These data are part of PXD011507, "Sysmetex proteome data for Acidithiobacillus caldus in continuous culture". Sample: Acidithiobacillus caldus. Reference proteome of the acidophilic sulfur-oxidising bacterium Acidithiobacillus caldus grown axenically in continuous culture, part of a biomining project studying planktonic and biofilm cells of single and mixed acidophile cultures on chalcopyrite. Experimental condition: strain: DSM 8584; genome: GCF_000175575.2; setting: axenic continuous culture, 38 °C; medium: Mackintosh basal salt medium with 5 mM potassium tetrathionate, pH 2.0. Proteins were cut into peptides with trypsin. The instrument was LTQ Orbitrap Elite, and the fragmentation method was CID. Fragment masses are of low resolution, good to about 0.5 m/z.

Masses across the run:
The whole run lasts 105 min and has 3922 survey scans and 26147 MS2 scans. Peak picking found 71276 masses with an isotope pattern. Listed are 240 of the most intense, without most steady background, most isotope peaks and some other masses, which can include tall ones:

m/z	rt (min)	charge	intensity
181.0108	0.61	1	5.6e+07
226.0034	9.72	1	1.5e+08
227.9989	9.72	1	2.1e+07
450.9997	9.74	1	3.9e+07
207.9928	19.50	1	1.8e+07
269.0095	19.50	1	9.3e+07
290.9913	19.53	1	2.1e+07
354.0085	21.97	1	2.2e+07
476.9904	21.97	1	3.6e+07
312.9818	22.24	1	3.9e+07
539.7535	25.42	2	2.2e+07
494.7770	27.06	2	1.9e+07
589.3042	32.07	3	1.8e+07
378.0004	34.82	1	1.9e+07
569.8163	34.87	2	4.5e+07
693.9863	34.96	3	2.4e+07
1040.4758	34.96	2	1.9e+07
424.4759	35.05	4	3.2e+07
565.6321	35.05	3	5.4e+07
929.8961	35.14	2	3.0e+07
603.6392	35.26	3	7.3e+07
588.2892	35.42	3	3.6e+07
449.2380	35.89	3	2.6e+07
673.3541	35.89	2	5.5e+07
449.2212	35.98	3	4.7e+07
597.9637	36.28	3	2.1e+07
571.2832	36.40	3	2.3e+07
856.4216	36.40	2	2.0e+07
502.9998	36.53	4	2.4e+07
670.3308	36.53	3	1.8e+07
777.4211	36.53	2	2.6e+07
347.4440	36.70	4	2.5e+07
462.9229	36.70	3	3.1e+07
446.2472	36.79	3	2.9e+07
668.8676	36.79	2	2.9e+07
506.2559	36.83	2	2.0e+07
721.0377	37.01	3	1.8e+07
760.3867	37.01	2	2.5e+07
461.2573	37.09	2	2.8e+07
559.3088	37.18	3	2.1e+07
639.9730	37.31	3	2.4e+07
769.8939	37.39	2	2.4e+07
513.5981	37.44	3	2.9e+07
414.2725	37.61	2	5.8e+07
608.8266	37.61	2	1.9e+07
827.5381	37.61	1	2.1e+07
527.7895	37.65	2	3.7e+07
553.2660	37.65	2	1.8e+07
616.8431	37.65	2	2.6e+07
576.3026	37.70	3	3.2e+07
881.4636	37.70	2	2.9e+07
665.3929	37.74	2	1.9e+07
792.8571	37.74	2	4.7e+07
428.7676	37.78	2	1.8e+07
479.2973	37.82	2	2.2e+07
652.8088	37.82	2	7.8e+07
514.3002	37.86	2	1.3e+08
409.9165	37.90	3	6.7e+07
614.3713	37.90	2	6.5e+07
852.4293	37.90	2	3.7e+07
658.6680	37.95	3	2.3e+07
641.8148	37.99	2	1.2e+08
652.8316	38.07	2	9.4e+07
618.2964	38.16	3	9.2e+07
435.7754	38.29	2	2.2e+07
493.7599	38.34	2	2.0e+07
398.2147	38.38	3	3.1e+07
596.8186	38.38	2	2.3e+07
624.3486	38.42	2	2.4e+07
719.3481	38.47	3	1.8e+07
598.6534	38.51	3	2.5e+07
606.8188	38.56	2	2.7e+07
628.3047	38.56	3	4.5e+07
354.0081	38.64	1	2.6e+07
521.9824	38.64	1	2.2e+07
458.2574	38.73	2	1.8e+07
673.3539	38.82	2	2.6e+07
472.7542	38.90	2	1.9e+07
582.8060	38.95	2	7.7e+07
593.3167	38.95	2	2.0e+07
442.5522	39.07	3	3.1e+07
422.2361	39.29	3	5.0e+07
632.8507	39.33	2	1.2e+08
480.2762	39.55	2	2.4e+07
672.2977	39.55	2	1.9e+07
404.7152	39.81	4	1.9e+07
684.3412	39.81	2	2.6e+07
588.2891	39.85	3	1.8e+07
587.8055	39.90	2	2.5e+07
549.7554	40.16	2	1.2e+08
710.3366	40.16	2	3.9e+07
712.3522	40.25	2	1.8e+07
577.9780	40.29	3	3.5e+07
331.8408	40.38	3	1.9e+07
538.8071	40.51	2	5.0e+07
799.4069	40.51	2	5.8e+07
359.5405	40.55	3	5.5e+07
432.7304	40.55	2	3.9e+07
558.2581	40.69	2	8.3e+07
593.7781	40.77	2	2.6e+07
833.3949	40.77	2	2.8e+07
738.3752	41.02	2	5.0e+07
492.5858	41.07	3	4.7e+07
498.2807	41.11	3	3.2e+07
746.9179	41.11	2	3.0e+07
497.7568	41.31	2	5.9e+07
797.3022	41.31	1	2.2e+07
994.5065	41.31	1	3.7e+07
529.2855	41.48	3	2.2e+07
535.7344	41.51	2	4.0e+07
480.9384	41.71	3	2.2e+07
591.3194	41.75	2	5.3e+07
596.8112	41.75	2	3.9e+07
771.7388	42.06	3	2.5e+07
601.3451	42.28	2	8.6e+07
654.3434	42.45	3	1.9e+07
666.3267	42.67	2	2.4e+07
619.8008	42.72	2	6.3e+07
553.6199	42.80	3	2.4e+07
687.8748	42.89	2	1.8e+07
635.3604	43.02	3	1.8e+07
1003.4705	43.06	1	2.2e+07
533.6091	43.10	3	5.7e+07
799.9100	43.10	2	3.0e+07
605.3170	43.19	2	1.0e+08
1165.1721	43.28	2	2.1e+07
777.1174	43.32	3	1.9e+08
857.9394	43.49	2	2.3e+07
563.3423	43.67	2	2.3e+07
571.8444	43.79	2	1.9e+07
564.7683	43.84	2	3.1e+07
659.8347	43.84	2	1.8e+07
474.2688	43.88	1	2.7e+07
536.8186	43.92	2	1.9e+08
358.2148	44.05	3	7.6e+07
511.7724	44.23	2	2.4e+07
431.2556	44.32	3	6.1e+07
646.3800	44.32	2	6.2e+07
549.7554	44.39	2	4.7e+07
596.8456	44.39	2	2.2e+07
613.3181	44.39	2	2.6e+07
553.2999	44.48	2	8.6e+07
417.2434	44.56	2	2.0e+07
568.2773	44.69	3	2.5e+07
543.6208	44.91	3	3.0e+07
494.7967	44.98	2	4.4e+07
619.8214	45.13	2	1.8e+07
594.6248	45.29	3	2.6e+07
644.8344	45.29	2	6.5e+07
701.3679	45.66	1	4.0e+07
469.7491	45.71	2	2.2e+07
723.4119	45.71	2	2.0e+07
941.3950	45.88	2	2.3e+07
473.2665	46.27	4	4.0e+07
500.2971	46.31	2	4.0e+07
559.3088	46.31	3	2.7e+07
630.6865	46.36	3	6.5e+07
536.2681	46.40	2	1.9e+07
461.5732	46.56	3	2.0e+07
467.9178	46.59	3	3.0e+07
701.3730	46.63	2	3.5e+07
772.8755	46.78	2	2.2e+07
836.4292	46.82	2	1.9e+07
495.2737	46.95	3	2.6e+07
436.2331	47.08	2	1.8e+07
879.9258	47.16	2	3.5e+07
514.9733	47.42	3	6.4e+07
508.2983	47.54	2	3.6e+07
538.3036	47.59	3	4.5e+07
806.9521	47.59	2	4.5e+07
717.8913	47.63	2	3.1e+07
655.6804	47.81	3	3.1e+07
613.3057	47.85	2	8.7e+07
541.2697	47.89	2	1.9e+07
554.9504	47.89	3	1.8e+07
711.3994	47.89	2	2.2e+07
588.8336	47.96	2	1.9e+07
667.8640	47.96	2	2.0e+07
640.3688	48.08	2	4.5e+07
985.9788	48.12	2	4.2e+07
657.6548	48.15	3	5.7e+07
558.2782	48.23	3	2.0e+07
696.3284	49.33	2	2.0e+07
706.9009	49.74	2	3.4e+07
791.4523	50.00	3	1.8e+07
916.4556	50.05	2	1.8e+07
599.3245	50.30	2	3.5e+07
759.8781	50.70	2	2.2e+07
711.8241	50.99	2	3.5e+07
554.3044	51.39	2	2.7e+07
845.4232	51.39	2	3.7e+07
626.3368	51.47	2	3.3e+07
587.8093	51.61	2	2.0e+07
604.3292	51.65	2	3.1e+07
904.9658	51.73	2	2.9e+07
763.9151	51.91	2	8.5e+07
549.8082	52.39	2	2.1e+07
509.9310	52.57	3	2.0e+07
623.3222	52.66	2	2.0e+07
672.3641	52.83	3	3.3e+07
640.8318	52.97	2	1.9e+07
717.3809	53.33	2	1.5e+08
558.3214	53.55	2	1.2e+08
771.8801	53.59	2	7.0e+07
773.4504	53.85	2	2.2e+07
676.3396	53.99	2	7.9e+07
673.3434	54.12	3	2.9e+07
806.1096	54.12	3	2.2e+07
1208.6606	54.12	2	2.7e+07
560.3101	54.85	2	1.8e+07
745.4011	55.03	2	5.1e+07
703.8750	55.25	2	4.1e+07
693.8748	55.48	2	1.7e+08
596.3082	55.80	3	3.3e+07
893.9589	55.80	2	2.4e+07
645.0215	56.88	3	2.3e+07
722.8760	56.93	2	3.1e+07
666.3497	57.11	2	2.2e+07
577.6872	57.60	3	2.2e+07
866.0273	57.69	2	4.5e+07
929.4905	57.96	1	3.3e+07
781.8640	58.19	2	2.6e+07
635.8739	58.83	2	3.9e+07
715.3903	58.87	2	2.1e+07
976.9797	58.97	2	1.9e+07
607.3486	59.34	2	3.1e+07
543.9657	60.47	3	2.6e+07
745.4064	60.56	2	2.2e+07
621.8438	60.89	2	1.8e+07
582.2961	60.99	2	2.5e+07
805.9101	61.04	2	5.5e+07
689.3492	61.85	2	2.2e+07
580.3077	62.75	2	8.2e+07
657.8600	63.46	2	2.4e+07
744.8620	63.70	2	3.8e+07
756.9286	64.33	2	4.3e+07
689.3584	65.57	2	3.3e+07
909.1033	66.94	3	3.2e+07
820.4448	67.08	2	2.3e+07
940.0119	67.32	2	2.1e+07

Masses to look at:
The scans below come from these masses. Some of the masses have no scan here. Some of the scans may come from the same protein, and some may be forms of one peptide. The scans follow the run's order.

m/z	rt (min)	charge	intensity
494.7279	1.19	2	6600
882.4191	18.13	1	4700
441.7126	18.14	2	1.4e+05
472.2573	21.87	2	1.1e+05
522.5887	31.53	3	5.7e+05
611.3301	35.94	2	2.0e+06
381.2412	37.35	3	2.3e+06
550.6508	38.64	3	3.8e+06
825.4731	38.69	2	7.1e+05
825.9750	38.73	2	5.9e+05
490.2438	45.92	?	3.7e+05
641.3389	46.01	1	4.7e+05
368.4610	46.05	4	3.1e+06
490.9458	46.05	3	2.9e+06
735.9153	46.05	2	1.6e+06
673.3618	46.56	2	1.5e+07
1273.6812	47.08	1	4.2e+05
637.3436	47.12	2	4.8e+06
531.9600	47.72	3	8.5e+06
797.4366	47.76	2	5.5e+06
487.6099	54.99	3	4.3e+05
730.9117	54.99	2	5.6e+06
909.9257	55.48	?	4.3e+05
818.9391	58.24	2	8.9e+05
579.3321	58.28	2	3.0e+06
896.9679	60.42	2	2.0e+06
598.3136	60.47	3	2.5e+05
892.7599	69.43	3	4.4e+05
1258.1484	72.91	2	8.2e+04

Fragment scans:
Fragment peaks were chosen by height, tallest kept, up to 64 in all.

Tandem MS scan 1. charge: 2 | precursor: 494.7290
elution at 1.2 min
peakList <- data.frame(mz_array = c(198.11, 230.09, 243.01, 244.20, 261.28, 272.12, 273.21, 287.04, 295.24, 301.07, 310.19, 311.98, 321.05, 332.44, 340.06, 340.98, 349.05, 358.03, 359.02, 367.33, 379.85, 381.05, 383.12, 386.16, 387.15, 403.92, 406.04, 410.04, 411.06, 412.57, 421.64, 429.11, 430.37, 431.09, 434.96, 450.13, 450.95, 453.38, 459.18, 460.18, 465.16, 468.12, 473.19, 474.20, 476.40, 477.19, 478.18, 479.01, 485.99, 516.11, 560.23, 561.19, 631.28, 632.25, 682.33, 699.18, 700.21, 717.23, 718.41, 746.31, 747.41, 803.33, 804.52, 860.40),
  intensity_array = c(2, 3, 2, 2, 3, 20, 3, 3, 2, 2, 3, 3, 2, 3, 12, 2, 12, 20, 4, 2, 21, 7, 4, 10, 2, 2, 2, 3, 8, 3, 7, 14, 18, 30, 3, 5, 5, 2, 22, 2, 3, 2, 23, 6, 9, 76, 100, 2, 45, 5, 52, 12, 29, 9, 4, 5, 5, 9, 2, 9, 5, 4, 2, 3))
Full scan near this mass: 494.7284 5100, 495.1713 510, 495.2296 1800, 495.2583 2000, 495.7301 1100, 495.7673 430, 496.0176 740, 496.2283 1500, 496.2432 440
Peptide call: AGGGDASSNPR, high
Protein: Probable transcriptional regulatory protein BAE27_07130 (BAE27_07130, A0A1E7YMS2)
Interpreted peaks: [(560.23, "y5"), (485.99, "precursor-H2O^2"), (431.09, "y9^2"), (631.28, "y6"), (473.19, "y4"), (459.18, "y10^2"), (272.12, "y2"), (358.03, "b5"), (429.11, "b6"), (561.19, "y5 M+1"), (340.06, "b5-H2O"), (386.16, "y3"), (746.31, "y7"), (632.25, "y6 M+1"), (717.23, "b9"), (411.06, "b6-H2O"), (474.20, "y4 M+1"), (700.21, "b9-NH3"), (699.18, "b9-H2O"), (516.11, "b7"), (747.41, "y7 M+1"), (803.33, "y8"), (359.02, "b5 M+1"), (860.40, "y9"), (243.01, "b4"), (804.52, "y8 M+1"), (387.15, "y3 M+1"), (718.41, "b9 M+1")]

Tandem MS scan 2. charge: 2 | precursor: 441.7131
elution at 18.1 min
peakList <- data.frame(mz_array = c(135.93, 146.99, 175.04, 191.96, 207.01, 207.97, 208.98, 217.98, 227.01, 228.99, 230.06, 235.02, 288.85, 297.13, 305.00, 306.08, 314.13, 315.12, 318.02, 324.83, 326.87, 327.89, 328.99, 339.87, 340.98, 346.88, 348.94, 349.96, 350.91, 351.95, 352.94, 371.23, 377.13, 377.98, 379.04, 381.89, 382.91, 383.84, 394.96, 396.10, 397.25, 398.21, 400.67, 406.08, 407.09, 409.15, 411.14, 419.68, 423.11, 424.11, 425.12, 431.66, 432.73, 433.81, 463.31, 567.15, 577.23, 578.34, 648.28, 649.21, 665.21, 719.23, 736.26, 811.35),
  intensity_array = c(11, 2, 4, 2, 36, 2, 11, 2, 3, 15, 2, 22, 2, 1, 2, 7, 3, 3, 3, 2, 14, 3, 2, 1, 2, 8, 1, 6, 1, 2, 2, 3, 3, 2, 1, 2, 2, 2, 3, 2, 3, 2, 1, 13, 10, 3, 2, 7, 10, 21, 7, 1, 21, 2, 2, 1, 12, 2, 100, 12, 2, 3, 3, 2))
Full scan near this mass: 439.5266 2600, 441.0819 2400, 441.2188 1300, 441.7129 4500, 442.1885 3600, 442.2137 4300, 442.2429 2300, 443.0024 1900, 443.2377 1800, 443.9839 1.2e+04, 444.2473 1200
Peptide call: AYANNMAK, high
Protein: Probable transcriptional regulatory protein BAE27_07130 (BAE27_07130, A0A1E7YMS2)
Interpreted peaks: [(648.28, "y6"), (207.01, "a2"), (235.02, "b2"), (432.73, "precursor-H2O^2"), (406.08, "y7^2"), (577.23, "y5"), (649.21, "y6 M+1"), (135.93, "imm(Y)"), (306.08, "b3"), (719.23, "b7-NH3"), (736.26, "b7"), (463.31, "y4"), (811.35, "y7"), (578.34, "y5 M+1")]

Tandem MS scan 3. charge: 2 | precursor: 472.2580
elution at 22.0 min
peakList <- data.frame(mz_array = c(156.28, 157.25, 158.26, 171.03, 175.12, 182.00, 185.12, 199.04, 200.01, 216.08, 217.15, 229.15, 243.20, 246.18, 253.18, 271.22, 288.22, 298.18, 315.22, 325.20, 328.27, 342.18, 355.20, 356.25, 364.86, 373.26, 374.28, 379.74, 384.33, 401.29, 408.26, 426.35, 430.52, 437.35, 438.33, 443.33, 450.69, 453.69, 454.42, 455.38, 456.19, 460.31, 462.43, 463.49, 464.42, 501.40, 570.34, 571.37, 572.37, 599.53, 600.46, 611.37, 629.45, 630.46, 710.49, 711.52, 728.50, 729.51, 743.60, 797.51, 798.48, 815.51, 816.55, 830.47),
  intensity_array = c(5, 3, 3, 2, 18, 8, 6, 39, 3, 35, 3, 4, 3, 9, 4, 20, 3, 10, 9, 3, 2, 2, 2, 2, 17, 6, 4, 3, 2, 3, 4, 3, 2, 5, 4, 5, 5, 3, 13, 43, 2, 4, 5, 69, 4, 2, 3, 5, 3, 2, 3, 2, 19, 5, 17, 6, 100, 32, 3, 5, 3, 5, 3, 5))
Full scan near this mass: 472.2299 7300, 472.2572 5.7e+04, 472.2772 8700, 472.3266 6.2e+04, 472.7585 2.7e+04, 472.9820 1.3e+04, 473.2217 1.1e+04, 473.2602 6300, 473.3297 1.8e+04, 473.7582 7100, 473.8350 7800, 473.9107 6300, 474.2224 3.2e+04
Peptide call: no reliable match

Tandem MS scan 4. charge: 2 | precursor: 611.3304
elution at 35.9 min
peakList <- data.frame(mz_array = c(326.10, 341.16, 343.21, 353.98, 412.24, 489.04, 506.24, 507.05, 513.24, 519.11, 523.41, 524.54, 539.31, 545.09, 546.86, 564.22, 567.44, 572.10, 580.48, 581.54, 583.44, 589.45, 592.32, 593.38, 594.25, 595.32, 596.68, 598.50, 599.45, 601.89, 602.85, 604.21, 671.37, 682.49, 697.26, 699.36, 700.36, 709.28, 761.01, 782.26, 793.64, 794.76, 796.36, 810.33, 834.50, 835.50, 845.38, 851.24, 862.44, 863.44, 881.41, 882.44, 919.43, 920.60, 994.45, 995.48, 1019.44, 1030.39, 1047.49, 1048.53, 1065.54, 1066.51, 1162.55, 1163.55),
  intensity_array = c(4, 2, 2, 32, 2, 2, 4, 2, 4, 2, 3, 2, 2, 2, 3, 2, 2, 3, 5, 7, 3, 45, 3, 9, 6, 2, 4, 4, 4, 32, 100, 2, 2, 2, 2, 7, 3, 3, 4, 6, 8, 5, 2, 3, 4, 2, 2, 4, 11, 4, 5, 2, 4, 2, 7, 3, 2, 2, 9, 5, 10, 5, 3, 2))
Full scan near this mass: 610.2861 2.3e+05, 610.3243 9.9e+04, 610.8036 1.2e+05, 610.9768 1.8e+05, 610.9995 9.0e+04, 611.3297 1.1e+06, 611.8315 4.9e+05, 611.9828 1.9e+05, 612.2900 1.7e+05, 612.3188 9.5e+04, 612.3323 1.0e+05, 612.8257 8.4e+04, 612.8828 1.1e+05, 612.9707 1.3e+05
Peptide call: RAIATWYGQR, high
Protein: Alanine transaminase (BAE27_04100, A0A1E7YPK5)
Interpreted peaks: [(601.89, "precursor-H2O^2"), (862.44, "b7"), (1065.54, "y9"), (1047.49, "b9"), (699.36, "b6"), (994.45, "y8"), (1066.51, "y9 M+1"), (881.41, "y7"), (506.24, "y4-NH3"), (513.24, "b5"), (919.43, "b8"), (700.36, "b6 M+1"), (995.48, "y8 M+1"), (810.33, "y6"), (709.28, "y5"), (412.24, "b4"), (341.16, "b3"), (845.38, "b7-NH3"), (671.37, "a6"), (1030.39, "b9-NH3"), (882.44, "y7 M+1"), (920.60, "b8 M+1")]

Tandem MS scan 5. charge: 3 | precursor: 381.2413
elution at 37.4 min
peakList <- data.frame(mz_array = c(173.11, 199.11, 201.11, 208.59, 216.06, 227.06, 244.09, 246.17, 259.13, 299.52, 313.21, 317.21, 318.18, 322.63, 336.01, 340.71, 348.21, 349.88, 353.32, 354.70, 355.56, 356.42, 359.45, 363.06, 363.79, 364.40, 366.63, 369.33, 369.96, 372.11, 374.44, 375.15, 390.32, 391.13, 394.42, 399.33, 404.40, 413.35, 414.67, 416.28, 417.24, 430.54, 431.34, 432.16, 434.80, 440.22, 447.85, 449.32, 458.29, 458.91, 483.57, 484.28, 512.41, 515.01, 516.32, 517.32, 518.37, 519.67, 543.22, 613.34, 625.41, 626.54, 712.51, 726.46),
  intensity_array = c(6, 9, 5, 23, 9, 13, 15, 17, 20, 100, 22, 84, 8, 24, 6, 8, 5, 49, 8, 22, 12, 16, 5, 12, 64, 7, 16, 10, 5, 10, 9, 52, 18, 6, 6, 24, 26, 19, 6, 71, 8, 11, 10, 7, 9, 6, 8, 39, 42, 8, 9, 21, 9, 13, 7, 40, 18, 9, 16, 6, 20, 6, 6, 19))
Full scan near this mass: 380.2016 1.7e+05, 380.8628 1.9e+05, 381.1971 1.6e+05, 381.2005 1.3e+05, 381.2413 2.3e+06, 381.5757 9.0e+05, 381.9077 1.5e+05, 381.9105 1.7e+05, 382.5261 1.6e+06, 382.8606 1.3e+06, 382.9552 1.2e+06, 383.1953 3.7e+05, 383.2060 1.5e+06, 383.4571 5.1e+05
Peptide call: LIREITVAAR, high
Protein: Probable transcriptional regulatory protein BAE27_07130 (BAE27_07130, A0A1E7YMS2)
Interpreted peaks: [(317.21, "y3"), (416.28, "y4"), (363.79, "b6^2"), (375.15, "precursor-H2O^3"), (458.29, "y8^2"), (517.32, "y5"), (404.40, "b7-H2O^2"), (313.21, "b5^2"), (484.28, "b9^2"), (259.13, "y5^2"), (625.41, "b5"), (726.46, "b6"), (413.35, "b7^2"), (518.37, "y5 M+1"), (246.17, "y2"), (515.01, "y9^2"), (512.41, "b4"), (199.11, "a2"), (417.24, "y4 M+1"), (613.34, "y6-NH3"), (626.54, "b5 M+1")]

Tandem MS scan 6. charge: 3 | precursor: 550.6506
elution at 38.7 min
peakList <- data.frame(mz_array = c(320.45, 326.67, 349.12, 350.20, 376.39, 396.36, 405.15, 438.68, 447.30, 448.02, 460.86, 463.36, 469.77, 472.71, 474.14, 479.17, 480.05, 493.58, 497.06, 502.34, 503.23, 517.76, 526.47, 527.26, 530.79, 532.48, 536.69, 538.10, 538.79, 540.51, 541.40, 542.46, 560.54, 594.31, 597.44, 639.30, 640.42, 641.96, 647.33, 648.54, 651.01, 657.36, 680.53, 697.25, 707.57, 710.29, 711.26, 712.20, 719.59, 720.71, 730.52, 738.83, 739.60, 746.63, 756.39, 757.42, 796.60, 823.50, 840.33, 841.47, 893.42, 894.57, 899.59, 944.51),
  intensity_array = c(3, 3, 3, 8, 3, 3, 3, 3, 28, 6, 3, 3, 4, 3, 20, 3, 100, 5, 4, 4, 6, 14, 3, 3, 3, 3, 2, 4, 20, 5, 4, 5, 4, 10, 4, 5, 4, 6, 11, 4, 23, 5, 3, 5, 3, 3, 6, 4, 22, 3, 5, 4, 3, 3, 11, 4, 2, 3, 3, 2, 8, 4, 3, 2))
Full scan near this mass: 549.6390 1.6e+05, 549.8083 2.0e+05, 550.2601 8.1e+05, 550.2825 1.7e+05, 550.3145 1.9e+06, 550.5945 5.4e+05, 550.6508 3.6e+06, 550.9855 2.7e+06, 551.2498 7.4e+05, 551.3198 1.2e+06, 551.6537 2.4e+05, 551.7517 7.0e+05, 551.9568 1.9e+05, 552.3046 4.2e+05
Peptide call: VLHLDKPTVSGQSLR, high
Protein: Dihydroxy-acid dehydratase (ilvD, A0A1E7YJZ1)
Interpreted peaks: [(480.05, "y13^3"), (651.01, "y12^2"), (719.59, "y13^2"), (474.14, "y13-H2O^3"), (517.76, "y14^3"), (647.33, "y6"), (594.31, "y11^2"), (350.20, "b3"), (503.23, "y4"), (463.36, "b4"), (944.51, "y9")]

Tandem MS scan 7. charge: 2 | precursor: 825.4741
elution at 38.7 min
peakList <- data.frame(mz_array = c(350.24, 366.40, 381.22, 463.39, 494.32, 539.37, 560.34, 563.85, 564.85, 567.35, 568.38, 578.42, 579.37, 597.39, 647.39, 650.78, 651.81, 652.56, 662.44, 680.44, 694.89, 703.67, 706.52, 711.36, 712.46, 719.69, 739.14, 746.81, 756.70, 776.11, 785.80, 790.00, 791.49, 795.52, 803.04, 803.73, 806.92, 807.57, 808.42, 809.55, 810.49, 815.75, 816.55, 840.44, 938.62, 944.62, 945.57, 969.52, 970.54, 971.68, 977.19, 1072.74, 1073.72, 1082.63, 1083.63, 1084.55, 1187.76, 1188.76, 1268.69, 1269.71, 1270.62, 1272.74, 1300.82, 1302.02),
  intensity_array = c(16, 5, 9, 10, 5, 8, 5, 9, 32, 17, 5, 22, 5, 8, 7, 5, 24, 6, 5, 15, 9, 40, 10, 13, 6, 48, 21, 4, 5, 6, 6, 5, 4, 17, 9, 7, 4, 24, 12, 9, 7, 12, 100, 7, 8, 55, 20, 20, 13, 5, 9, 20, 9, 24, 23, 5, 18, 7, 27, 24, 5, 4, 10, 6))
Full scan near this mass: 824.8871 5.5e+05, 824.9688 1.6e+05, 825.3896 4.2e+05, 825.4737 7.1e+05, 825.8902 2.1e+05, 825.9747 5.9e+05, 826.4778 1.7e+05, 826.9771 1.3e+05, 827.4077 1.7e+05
The same neutral mass as scan 6, at another charge and at about the same time. The peaks in common include scan 6's b3, b4, y6, y9 and y13^2.
Peptide call: VLHLDKPTVSGQSLR, high
Protein: Dihydroxy-acid dehydratase (ilvD, A0A1E7YJZ1)
Interpreted peaks: [(816.55, "precursor-H2O^2"), (944.62, "y9"), (719.69, "y13^2"), (578.42, "b5"), (1072.74, "y10"), (945.57, "y9 M+1"), (1187.76, "y11"), (350.24, "b3"), (463.39, "b4"), (706.52, "b6"), (1300.82, "y12"), (1188.76, "y11 M+1"), (647.39, "y6"), (1302.02, "y12 M+1"), (776.11, "y14^2"), (579.37, "b5 M+1")]

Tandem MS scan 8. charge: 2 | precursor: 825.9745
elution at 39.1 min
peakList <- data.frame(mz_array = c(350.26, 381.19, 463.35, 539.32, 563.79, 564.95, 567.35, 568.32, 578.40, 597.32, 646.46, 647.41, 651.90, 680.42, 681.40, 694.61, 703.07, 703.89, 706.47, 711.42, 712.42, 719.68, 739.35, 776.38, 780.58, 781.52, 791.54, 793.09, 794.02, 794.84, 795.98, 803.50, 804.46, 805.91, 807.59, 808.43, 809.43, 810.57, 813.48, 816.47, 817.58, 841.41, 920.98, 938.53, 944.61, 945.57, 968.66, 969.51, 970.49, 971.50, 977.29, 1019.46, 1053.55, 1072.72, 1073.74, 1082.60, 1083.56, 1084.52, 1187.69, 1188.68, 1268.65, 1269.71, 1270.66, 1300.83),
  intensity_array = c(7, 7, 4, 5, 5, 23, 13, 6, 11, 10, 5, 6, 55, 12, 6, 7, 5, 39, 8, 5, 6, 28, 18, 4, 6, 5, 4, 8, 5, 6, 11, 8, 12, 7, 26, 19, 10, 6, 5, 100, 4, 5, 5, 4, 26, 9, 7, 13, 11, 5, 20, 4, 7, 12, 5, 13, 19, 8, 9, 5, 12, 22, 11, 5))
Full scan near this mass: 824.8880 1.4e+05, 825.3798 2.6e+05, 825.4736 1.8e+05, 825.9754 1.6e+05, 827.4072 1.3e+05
Peptide call: VLHLDKPTVSGQSLR selected as M+1, high
Protein: Dihydroxy-acid dehydratase (ilvD, A0A1E7YJZ1)
Interpreted peaks: [(816.47, "precursor-H2O^2"), (719.68, "y13^2"), (944.61, "y9"), (1072.72, "y10"), (578.40, "b5"), (945.57, "y9 M+1"), (1187.69, "y11"), (803.50, "b7"), (706.47, "b6"), (350.26, "b3"), (647.41, "y6"), (1300.83, "y12"), (1188.68, "y11 M+1"), (463.35, "b4")]

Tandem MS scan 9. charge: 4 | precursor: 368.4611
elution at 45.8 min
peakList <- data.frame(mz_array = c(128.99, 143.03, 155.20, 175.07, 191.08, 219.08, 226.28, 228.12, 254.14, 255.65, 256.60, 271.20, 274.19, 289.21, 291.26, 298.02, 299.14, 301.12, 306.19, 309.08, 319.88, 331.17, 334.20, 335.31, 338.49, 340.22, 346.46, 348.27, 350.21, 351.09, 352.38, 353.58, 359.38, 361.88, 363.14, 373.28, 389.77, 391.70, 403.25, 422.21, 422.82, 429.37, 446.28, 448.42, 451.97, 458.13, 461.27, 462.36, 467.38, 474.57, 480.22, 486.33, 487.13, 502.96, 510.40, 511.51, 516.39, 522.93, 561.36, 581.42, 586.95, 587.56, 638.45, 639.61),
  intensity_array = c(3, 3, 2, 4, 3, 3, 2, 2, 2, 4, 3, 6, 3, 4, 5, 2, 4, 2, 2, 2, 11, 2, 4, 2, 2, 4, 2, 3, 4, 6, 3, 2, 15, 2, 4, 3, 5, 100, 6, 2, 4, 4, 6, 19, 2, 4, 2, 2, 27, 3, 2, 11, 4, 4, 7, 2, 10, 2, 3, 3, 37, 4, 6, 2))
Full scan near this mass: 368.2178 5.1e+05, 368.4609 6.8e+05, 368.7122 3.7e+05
Peptide call: AGGIPAILHEVHTR, high
Protein: Dihydroxy-acid dehydratase (ilvD, A0A1E7YJZ1)
Interpreted peaks: [(391.70, "y10^3"), (586.95, "y10^2"), (467.38, "b6 or y13^3"), (448.42, "y12^3"), (359.38, "y9^3"), (299.14, "b4"), (175.07, "y1"), (128.99, "b2")]

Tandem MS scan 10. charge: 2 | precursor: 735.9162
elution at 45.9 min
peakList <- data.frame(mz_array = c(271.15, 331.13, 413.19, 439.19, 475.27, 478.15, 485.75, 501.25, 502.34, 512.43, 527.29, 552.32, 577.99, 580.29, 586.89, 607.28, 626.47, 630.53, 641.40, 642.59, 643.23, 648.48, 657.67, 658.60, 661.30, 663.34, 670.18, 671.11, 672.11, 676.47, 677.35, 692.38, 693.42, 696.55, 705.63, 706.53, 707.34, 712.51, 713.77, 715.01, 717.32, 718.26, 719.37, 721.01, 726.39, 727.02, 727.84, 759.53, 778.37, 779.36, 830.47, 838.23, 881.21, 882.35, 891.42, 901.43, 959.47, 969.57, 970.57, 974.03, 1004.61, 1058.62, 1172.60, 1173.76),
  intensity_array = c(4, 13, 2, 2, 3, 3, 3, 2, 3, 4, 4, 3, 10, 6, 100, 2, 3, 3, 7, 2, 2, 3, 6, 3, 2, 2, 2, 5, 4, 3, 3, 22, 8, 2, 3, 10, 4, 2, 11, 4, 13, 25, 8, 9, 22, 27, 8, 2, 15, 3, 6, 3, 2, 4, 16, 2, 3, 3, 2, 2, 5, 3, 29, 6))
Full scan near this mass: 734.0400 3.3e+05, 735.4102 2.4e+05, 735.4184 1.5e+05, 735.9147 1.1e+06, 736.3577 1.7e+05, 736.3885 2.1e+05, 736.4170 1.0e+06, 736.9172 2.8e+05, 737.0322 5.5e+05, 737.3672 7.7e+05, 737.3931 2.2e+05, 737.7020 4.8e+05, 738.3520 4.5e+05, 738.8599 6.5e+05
Peptide call: AGGIPAILHEVHTR, high
Protein: Dihydroxy-acid dehydratase (ilvD, A0A1E7YJZ1)
Interpreted peaks: [(586.89, "y10^2"), (1172.60, "y10"), (727.02, "precursor-H2O^2"), (891.42, "y7"), (778.37, "y6"), (577.99, "y10-H2O^2"), (693.42, "b8"), (641.40, "y5"), (1173.76, "y10 M+1"), (580.29, "b7"), (830.47, "b9"), (1004.61, "y8"), (271.15, "a4"), (779.36, "y6 M+1"), (959.47, "b10"), (552.32, "a7"), (1058.62, "b11"), (642.59, "y5 M+1"), (413.19, "y3")]

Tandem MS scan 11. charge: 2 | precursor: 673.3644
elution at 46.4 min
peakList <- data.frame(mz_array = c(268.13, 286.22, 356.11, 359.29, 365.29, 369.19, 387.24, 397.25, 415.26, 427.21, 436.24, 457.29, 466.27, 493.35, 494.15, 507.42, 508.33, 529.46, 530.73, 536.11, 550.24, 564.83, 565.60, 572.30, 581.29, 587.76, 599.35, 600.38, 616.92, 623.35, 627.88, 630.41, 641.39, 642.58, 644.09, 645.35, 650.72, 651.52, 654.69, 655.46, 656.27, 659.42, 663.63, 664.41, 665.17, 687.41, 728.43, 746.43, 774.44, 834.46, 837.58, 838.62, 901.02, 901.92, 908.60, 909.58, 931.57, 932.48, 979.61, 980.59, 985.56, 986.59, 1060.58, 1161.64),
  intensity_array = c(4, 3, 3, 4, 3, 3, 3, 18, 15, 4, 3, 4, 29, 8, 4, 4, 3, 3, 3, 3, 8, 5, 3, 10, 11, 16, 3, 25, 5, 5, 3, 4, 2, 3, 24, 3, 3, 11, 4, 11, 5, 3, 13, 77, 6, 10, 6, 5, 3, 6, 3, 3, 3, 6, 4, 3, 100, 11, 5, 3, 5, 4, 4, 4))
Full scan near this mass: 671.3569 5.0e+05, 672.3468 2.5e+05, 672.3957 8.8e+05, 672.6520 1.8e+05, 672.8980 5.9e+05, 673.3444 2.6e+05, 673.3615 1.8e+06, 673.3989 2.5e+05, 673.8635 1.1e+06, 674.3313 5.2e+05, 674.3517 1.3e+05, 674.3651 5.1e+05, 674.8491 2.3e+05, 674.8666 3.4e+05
Peptide call: LATEPFSPTGGLR, high
Protein: Dihydroxy-acid dehydratase (ilvD, A0A1E7YJZ1)
Interpreted peaks: [(931.57, "y9"), (664.41, "precursor-H2O^2"), (466.27, "y9^2"), (600.38, "y6"), (397.25, "b4-H2O"), (415.26, "b4"), (932.48, "y9 M+1"), (581.29, "y11^2"), (687.41, "y7"), (572.30, "y11-H2O^2"), (728.43, "b7-H2O"), (834.46, "y8"), (746.43, "b7"), (616.92, "y12^2"), (268.13, "b3-H2O"), (1161.64, "y11"), (1060.58, "y10"), (387.24, "a4"), (659.42, "b6"), (286.22, "b3"), (641.39, "b6-H2O")]

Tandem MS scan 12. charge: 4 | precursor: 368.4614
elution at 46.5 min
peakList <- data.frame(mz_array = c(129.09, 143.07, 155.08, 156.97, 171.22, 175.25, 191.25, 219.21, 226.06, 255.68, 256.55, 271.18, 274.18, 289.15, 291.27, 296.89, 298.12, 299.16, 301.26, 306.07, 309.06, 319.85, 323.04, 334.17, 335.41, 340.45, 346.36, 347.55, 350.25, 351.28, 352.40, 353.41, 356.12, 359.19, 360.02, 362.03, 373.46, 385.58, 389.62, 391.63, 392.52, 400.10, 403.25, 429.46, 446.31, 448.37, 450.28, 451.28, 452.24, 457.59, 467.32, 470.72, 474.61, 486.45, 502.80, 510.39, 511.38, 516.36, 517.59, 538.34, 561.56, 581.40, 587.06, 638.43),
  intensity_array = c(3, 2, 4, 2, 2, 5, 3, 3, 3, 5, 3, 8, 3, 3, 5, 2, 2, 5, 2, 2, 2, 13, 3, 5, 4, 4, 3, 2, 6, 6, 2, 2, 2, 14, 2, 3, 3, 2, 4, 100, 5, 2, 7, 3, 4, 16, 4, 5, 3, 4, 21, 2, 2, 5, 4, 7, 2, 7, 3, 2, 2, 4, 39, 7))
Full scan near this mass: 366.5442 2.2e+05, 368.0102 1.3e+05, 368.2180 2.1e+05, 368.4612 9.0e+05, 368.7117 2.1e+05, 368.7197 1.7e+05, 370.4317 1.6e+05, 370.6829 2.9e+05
The same precursor as scan 9. Recurring here: scan 9's b2, b4, y1, y9^3, y10^2, y10^3 and y12^3.
Peptide call: AGGIPAILHEVHTR, high
Protein: Dihydroxy-acid dehydratase (ilvD, A0A1E7YJZ1)
Interpreted peaks: [(391.63, "y10^3"), (587.06, "y10^2"), (467.32, "b6"), (448.37, "y12^3"), (359.19, "y9^3"), (299.16, "b4"), (175.25, "y1"), (129.09, "b2")]

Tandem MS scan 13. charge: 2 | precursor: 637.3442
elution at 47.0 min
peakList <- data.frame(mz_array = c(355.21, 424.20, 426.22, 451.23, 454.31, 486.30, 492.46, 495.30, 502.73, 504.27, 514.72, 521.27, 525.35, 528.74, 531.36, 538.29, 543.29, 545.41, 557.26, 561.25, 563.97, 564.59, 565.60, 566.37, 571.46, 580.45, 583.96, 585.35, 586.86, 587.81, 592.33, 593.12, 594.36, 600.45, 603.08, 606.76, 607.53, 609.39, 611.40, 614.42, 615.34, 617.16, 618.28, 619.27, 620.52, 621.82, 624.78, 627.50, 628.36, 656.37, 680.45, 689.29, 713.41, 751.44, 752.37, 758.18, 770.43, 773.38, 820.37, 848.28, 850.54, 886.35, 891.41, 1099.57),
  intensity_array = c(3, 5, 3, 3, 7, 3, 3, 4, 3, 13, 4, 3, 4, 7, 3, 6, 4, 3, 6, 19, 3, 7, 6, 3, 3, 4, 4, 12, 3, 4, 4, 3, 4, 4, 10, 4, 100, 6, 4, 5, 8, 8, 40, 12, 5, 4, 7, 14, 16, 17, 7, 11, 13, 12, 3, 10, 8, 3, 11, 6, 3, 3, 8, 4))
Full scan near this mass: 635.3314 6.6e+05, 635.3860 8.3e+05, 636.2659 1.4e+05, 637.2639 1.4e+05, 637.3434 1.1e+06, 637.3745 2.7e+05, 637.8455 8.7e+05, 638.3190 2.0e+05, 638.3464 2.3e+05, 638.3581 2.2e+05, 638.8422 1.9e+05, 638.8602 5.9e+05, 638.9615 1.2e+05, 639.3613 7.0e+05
Peptide call: VVALAMAGGPTMR, high
Protein: Dihydroxy-acid dehydratase (ilvD, A0A1E7YJZ1)
Interpreted peaks: [(618.28, "y6"), (561.25, "y5"), (656.37, "b7"), (628.36, "precursor-H2O^2"), (713.41, "b8"), (504.27, "y4"), (585.35, "b6"), (619.27, "y6 M+1"), (689.29, "y7"), (820.37, "y8"), (891.41, "y9"), (770.43, "b9"), (454.31, "b5"), (538.29, "y11^2"), (587.81, "y12^2"), (1099.57, "b12"), (543.29, "y5-H2O"), (355.21, "a4"), (486.30, "y4-H2O"), (502.73, "y10^2"), (426.22, "a5")]

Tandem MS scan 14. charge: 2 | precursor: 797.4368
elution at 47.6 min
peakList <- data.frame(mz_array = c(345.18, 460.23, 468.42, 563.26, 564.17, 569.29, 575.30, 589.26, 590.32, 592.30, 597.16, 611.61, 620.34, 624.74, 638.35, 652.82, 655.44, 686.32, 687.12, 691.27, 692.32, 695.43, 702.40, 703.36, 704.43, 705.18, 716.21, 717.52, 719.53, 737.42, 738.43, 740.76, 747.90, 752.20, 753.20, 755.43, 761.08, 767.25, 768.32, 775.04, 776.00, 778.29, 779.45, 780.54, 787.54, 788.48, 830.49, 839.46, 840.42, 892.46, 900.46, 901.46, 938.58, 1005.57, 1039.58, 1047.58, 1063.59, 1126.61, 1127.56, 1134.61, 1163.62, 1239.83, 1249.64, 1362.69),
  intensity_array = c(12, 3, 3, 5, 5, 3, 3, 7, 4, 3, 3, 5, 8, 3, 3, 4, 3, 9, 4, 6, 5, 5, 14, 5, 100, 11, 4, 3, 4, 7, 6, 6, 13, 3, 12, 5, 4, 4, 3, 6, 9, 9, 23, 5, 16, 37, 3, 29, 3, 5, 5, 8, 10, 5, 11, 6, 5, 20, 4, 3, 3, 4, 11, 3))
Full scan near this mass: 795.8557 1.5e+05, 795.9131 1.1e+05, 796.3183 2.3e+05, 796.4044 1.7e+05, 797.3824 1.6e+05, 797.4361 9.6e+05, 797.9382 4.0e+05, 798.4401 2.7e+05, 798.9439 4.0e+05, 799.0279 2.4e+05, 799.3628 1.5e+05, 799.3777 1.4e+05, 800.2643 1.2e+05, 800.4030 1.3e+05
Peptide call: VSPALSTVHIEDIGR, high
Protein: Dihydroxy-acid dehydratase (ilvD, A0A1E7YJZ1)
Interpreted peaks: [(704.43, "y13^2"), (788.48, "precursor-H2O^2"), (839.46, "y7"), (1126.61, "y10"), (702.40, "y6"), (747.90, "y14^2"), (345.18, "y3"), (1249.64, "b12"), (1039.58, "y9"), (938.58, "y8"), (620.34, "y11^2"), (737.42, "b8-H2O"), (589.26, "y5"), (1005.57, "b10"), (703.36, "y6 M+1"), (892.46, "b9"), (755.43, "b8"), (1127.56, "y10 M+1"), (1239.83, "y11"), (460.23, "y4"), (840.42, "y7 M+1"), (1362.69, "b13"), (638.35, "b7-H2O"), (468.42, "b5"), (1134.61, "b11")]

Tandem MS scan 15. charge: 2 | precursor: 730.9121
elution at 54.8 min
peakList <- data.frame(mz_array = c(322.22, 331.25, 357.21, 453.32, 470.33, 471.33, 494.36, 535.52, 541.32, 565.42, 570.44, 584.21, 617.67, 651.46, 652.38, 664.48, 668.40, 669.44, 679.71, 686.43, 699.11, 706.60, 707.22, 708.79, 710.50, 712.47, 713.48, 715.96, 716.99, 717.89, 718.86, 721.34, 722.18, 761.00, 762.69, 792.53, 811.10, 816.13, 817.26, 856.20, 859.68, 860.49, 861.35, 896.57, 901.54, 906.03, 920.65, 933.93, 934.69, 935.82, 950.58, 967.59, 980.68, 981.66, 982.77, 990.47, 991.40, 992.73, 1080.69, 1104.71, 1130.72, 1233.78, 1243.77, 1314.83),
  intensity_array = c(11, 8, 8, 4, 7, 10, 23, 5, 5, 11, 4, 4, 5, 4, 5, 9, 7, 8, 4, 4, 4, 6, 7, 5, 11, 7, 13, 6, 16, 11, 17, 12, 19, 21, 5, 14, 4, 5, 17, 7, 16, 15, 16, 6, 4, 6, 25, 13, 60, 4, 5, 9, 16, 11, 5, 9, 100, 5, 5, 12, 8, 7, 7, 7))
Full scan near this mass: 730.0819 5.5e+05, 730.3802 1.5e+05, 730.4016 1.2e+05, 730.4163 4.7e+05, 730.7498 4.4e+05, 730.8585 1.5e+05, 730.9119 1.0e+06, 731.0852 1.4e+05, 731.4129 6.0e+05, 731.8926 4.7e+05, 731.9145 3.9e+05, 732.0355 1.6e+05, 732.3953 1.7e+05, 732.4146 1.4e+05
Peptide call: LNELAQQVAYLAK, high
Protein: Dihydroxy-acid dehydratase (ilvD, A0A1E7YJZ1)
Interpreted peaks: [(991.40, "y9"), (920.65, "y8"), (494.36, "y4"), (722.18, "precursor-H2O^2"), (792.53, "y7"), (1104.71, "y10"), (565.42, "y5"), (967.59, "b9"), (664.48, "y6"), (1130.72, "b10"), (357.21, "b3"), (669.44, "b6"), (331.25, "y3"), (470.33, "b4"), (1314.83, "b12"), (1233.78, "y11"), (1243.77, "b11"), (896.57, "b8"), (541.32, "b5"), (652.38, "b6-NH3"), (950.58, "b9-NH3"), (651.46, "b6-H2O"), (453.32, "b4-NH3")]

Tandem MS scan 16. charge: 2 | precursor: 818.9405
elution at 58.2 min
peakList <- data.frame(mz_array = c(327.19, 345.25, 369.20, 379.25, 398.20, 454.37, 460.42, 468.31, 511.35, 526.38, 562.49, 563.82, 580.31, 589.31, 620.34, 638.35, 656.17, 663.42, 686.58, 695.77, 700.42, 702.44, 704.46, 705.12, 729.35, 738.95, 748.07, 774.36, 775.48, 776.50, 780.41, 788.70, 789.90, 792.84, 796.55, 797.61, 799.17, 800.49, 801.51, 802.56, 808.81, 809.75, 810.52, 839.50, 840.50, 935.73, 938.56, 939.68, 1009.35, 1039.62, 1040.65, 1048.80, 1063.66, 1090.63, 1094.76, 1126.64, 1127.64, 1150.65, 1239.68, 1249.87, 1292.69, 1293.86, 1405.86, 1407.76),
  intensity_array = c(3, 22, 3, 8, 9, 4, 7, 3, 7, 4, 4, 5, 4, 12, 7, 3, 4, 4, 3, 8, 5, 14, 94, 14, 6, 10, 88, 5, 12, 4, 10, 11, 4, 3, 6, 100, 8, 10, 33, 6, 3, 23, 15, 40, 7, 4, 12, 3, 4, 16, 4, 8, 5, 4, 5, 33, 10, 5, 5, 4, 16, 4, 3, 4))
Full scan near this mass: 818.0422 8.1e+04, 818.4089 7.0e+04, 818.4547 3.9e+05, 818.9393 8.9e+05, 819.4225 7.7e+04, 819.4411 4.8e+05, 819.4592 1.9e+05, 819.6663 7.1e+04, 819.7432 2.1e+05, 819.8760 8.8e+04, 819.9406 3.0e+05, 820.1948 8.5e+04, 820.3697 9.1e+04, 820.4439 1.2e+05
Compared with scan 14, this peptide measures about 43.01 Da heavier. The peaks in common include that scan's y6, y7, y8, y9, y10, y11, y13^2 and y14^2. Moved by the same mass: scan 14's b5 to 511.35, b10 to 1048.80, b12 to 1292.69, b13 to 1405.86.
Peptide call: [Carbamyl]-VSPALSTVHIEDIGR, fairly high
Protein: Dihydroxy-acid dehydratase (ilvD, A0A1E7YJZ1)
Interpreted peaks: [(704.46, "y13^2"), (748.07, "y14^2"), (839.50, "y7"), (1126.64, "y10"), (809.75, "precursor-H2O^2"), (345.25, "y3"), (1292.69, "b12"), (1039.62, "y9"), (702.44, "y6"), (938.56, "y8"), (589.31, "y5"), (780.41, "b8-H2O"), (738.95, "y14-H2O^2"), (1127.64, "y10 M+1"), (398.20, "b4"), (1048.80, "b10"), (840.50, "y7 M+1"), (460.42, "y4"), (511.35, "b5"), (1239.68, "y11"), (563.82, "y10^2"), (1407.76, "y13"), (1293.86, "b12 M+1"), (1040.65, "y9 M+1"), (580.31, "b6-H2O"), (939.68, "y8 M+1"), (327.19, "b3"), (1405.86, "b13")]

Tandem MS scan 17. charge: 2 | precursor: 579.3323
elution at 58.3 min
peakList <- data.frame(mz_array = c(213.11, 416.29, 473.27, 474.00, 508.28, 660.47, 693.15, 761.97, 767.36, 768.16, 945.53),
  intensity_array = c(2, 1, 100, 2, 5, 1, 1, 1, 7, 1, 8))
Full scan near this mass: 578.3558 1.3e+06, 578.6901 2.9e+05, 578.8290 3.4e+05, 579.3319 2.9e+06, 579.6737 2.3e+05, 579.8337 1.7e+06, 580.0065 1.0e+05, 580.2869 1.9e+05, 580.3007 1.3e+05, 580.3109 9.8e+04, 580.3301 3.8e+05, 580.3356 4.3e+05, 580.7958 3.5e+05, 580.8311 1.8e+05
Peptide call: IVPGMLMGAIR, fairly high
Protein: Dihydroxy-acid dehydratase (ilvD, A0A1E7YJZ1)
Interpreted peaks: [(473.27, "y9^2"), (945.53, "y9"), (213.11, "b2"), (416.29, "y4")]

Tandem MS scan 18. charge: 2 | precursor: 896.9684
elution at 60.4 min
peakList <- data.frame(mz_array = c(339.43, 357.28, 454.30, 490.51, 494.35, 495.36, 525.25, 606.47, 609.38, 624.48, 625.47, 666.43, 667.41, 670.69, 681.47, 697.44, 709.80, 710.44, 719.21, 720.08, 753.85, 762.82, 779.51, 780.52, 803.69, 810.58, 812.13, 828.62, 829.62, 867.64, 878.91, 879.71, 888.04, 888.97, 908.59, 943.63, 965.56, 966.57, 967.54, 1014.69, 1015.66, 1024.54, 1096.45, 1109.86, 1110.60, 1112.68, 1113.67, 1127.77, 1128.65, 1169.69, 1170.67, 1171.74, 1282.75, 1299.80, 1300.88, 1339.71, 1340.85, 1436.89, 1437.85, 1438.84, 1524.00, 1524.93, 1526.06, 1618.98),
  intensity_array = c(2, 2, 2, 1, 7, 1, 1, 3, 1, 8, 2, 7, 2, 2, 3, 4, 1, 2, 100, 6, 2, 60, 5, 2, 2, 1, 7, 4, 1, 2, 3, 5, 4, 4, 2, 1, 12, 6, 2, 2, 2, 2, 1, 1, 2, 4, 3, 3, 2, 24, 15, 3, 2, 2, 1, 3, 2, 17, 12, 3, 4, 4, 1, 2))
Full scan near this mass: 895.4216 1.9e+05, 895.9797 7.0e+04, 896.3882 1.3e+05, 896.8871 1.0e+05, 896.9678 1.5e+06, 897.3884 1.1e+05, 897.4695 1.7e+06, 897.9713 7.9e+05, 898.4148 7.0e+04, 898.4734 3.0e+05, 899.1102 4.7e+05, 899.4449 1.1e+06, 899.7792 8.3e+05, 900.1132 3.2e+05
Peptide call: VAVSPGIGFGELGDGYVR, high
Protein: Alanine transaminase (BAE27_04100, A0A1E7YPK5)
Interpreted peaks: [(719.21, "y14^2"), (762.82, "y15^2"), (1169.69, "y11"), (1436.89, "y14"), (1170.67, "y11 M+1"), (1437.85, "y14 M+1"), (965.56, "y9"), (624.48, "b7"), (666.43, "y6"), (812.13, "y16^2"), (494.35, "y4"), (966.57, "y9 M+1"), (779.51, "y7"), (828.62, "b9"), (1524.93, "y15 M+1"), (888.04, "precursor-H2O^2"), (1524.00, "y15"), (1112.68, "y10"), (1113.67, "y10 M+1"), (1127.77, "b12"), (1339.71, "y13"), (606.47, "b7-H2O"), (681.47, "b8"), (1340.85, "y13 M+1"), (1014.69, "b11"), (1618.98, "b17"), (1299.80, "b14"), (357.28, "b4"), (1282.75, "y12"), (625.47, "b7 M+1"), (780.52, "y7 M+1"), (667.41, "y6 M+1"), (1128.65, "b12 M+1"), (1015.66, "b11 M+1"), (908.59, "y8"), (810.58, "b9-H2O"), (609.38, "y5"), (829.62, "b9 M+1"), (495.36, "y4 M+1"), (1300.88, "b14 M+1")]

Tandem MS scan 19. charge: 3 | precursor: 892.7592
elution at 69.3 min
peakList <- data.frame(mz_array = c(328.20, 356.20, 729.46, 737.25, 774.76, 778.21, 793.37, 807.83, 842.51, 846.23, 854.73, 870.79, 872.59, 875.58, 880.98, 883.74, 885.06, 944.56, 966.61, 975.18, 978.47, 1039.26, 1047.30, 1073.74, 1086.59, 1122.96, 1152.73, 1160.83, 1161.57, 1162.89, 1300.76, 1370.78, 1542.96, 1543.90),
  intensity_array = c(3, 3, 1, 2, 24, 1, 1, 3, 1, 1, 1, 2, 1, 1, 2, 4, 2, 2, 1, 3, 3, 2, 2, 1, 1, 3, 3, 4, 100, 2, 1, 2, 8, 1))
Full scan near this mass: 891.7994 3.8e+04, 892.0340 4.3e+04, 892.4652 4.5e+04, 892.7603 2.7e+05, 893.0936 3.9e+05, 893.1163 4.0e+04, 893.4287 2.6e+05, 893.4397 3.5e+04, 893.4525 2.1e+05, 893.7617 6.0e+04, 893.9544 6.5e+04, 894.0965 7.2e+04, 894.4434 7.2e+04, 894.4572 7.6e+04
Peptide call: AAGGVPFEFNTIGVDDGIIMGHDGMR, low
Protein: Dihydroxy-acid dehydratase (ilvD, A0A1E7YJZ1), if the peptide is right
Interpreted peaks: [(774.76, "y21^3"), (1160.83, "y21^2"), (356.20, "b5"), (807.83, "y22^3"), (328.20, "a5")]

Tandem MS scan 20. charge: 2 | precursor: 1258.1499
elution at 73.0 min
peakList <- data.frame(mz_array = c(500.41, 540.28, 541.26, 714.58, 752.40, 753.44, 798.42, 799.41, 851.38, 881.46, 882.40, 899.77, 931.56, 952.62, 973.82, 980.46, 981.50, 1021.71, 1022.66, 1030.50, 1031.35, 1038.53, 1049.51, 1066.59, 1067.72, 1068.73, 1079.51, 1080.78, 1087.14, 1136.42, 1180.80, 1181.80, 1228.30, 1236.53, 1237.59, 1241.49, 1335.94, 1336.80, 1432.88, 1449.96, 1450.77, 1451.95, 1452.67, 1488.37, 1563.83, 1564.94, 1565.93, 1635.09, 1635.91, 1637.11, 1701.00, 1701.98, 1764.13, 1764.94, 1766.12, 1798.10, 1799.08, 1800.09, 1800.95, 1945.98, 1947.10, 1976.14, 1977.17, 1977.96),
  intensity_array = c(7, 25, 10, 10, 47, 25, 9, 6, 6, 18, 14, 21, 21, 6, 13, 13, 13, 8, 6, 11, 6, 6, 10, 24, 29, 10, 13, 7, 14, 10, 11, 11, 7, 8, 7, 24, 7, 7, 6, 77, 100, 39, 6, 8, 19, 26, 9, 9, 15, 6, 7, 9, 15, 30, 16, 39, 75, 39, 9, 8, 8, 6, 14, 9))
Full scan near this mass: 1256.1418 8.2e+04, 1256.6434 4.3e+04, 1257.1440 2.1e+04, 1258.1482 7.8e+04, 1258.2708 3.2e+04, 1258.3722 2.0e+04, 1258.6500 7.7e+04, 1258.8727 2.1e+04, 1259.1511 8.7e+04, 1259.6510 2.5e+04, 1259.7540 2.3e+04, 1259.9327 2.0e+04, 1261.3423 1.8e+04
Peptide call: MLVINFPHNPTATVVEPDFFAR, high
Protein: Alanine transaminase (BAE27_04100, A0A1E7YPK5)
Interpreted peaks: [(1449.96, "y13"), (752.40, "y6"), (1798.10, "y16"), (540.28, "y4"), (753.44, "y6 M+1"), (1066.59, "b9"), (899.77, "y16^2"), (1563.83, "y14"), (881.46, "y7"), (1764.13, "b16"), (1079.51, "y9"), (980.46, "y8"), (1180.80, "y10"), (1030.50, "y18^2"), (541.26, "y4 M+1"), (1049.51, "b9-NH3"), (1136.42, "y20^2"), (798.42, "b7-NH3"), (1635.09, "b15"), (1701.00, "y15"), (1038.53, "a9"), (1432.88, "y13-NH3"), (1976.14, "b18"), (799.41, "b7-NH3 M+1"), (952.62, "b8"), (851.38, "y15^2")]

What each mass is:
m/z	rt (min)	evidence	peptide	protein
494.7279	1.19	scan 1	AGGGDASSNPR	Probable transcriptional regulatory protein BAE27_07130 (A0A1E7YMS2)
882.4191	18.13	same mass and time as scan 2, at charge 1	AYANNMAK	Probable transcriptional regulatory protein BAE27_07130 (A0A1E7YMS2)
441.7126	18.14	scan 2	AYANNMAK	Probable transcriptional regulatory protein BAE27_07130 (A0A1E7YMS2)
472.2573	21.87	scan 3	unassigned	-
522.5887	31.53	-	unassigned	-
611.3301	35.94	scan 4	RAIATWYGQR	Alanine transaminase (A0A1E7YPK5)
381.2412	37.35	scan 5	LIREITVAAR	Probable transcriptional regulatory protein BAE27_07130 (A0A1E7YMS2)
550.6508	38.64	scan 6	VLHLDKPTVSGQSLR	ilvD
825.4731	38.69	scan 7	VLHLDKPTVSGQSLR	ilvD
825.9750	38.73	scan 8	VLHLDKPTVSGQSLR selected as M+1	ilvD
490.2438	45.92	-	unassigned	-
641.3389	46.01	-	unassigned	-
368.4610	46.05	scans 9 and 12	AGGIPAILHEVHTR	ilvD
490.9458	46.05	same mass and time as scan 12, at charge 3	AGGIPAILHEVHTR	ilvD
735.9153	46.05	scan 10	AGGIPAILHEVHTR	ilvD
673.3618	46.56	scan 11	LATEPFSPTGGLR	ilvD
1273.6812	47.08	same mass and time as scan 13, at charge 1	VVALAMAGGPTMR	ilvD
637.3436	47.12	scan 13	VVALAMAGGPTMR	ilvD
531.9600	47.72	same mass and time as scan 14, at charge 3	VSPALSTVHIEDIGR	ilvD
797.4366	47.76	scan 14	VSPALSTVHIEDIGR	ilvD
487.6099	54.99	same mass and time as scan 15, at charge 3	LNELAQQVAYLAK	ilvD
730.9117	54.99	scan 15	LNELAQQVAYLAK	ilvD
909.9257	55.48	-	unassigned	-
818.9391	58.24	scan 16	[Carbamyl]-VSPALSTVHIEDIGR	ilvD
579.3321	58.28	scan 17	IVPGMLMGAIR	ilvD
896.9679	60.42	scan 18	VAVSPGIGFGELGDGYVR	Alanine transaminase (A0A1E7YPK5)
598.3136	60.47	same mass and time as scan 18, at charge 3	VAVSPGIGFGELGDGYVR	Alanine transaminase (A0A1E7YPK5)
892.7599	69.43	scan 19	AAGGVPFEFNTIGVDDGIIMGHDGMR (uncertain)	ilvD, if the peptide is right
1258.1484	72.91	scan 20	MLVINFPHNPTATVVEPDFFAR	Alanine transaminase (A0A1E7YPK5)

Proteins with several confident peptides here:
- Scans 1, 2 and 5: 3 peptides of Probable transcriptional regulatory protein BAE27_07130 (BAE27_07130, A0A1E7YMS2). These scans cover residues 28-48 and 56-63 of its 250 residues.
- Scans 4, 18 and 20: 3 peptides of Alanine transaminase (BAE27_04100, A0A1E7YPK5). These scans cover residues 76-85, 169-190 and 351-368 of its 393 residues.
- Scans 6, 7, 8, 9, 10, 11, 12, 13, 14, 15, 16 and 17: 7 peptides of Dihydroxy-acid dehydratase (ilvD, A0A1E7YJZ1). These scans cover residues 122-132, 236-248, 292-333, 337-351 and 367-379 of its 558 residues. Scan 19 may belong here too.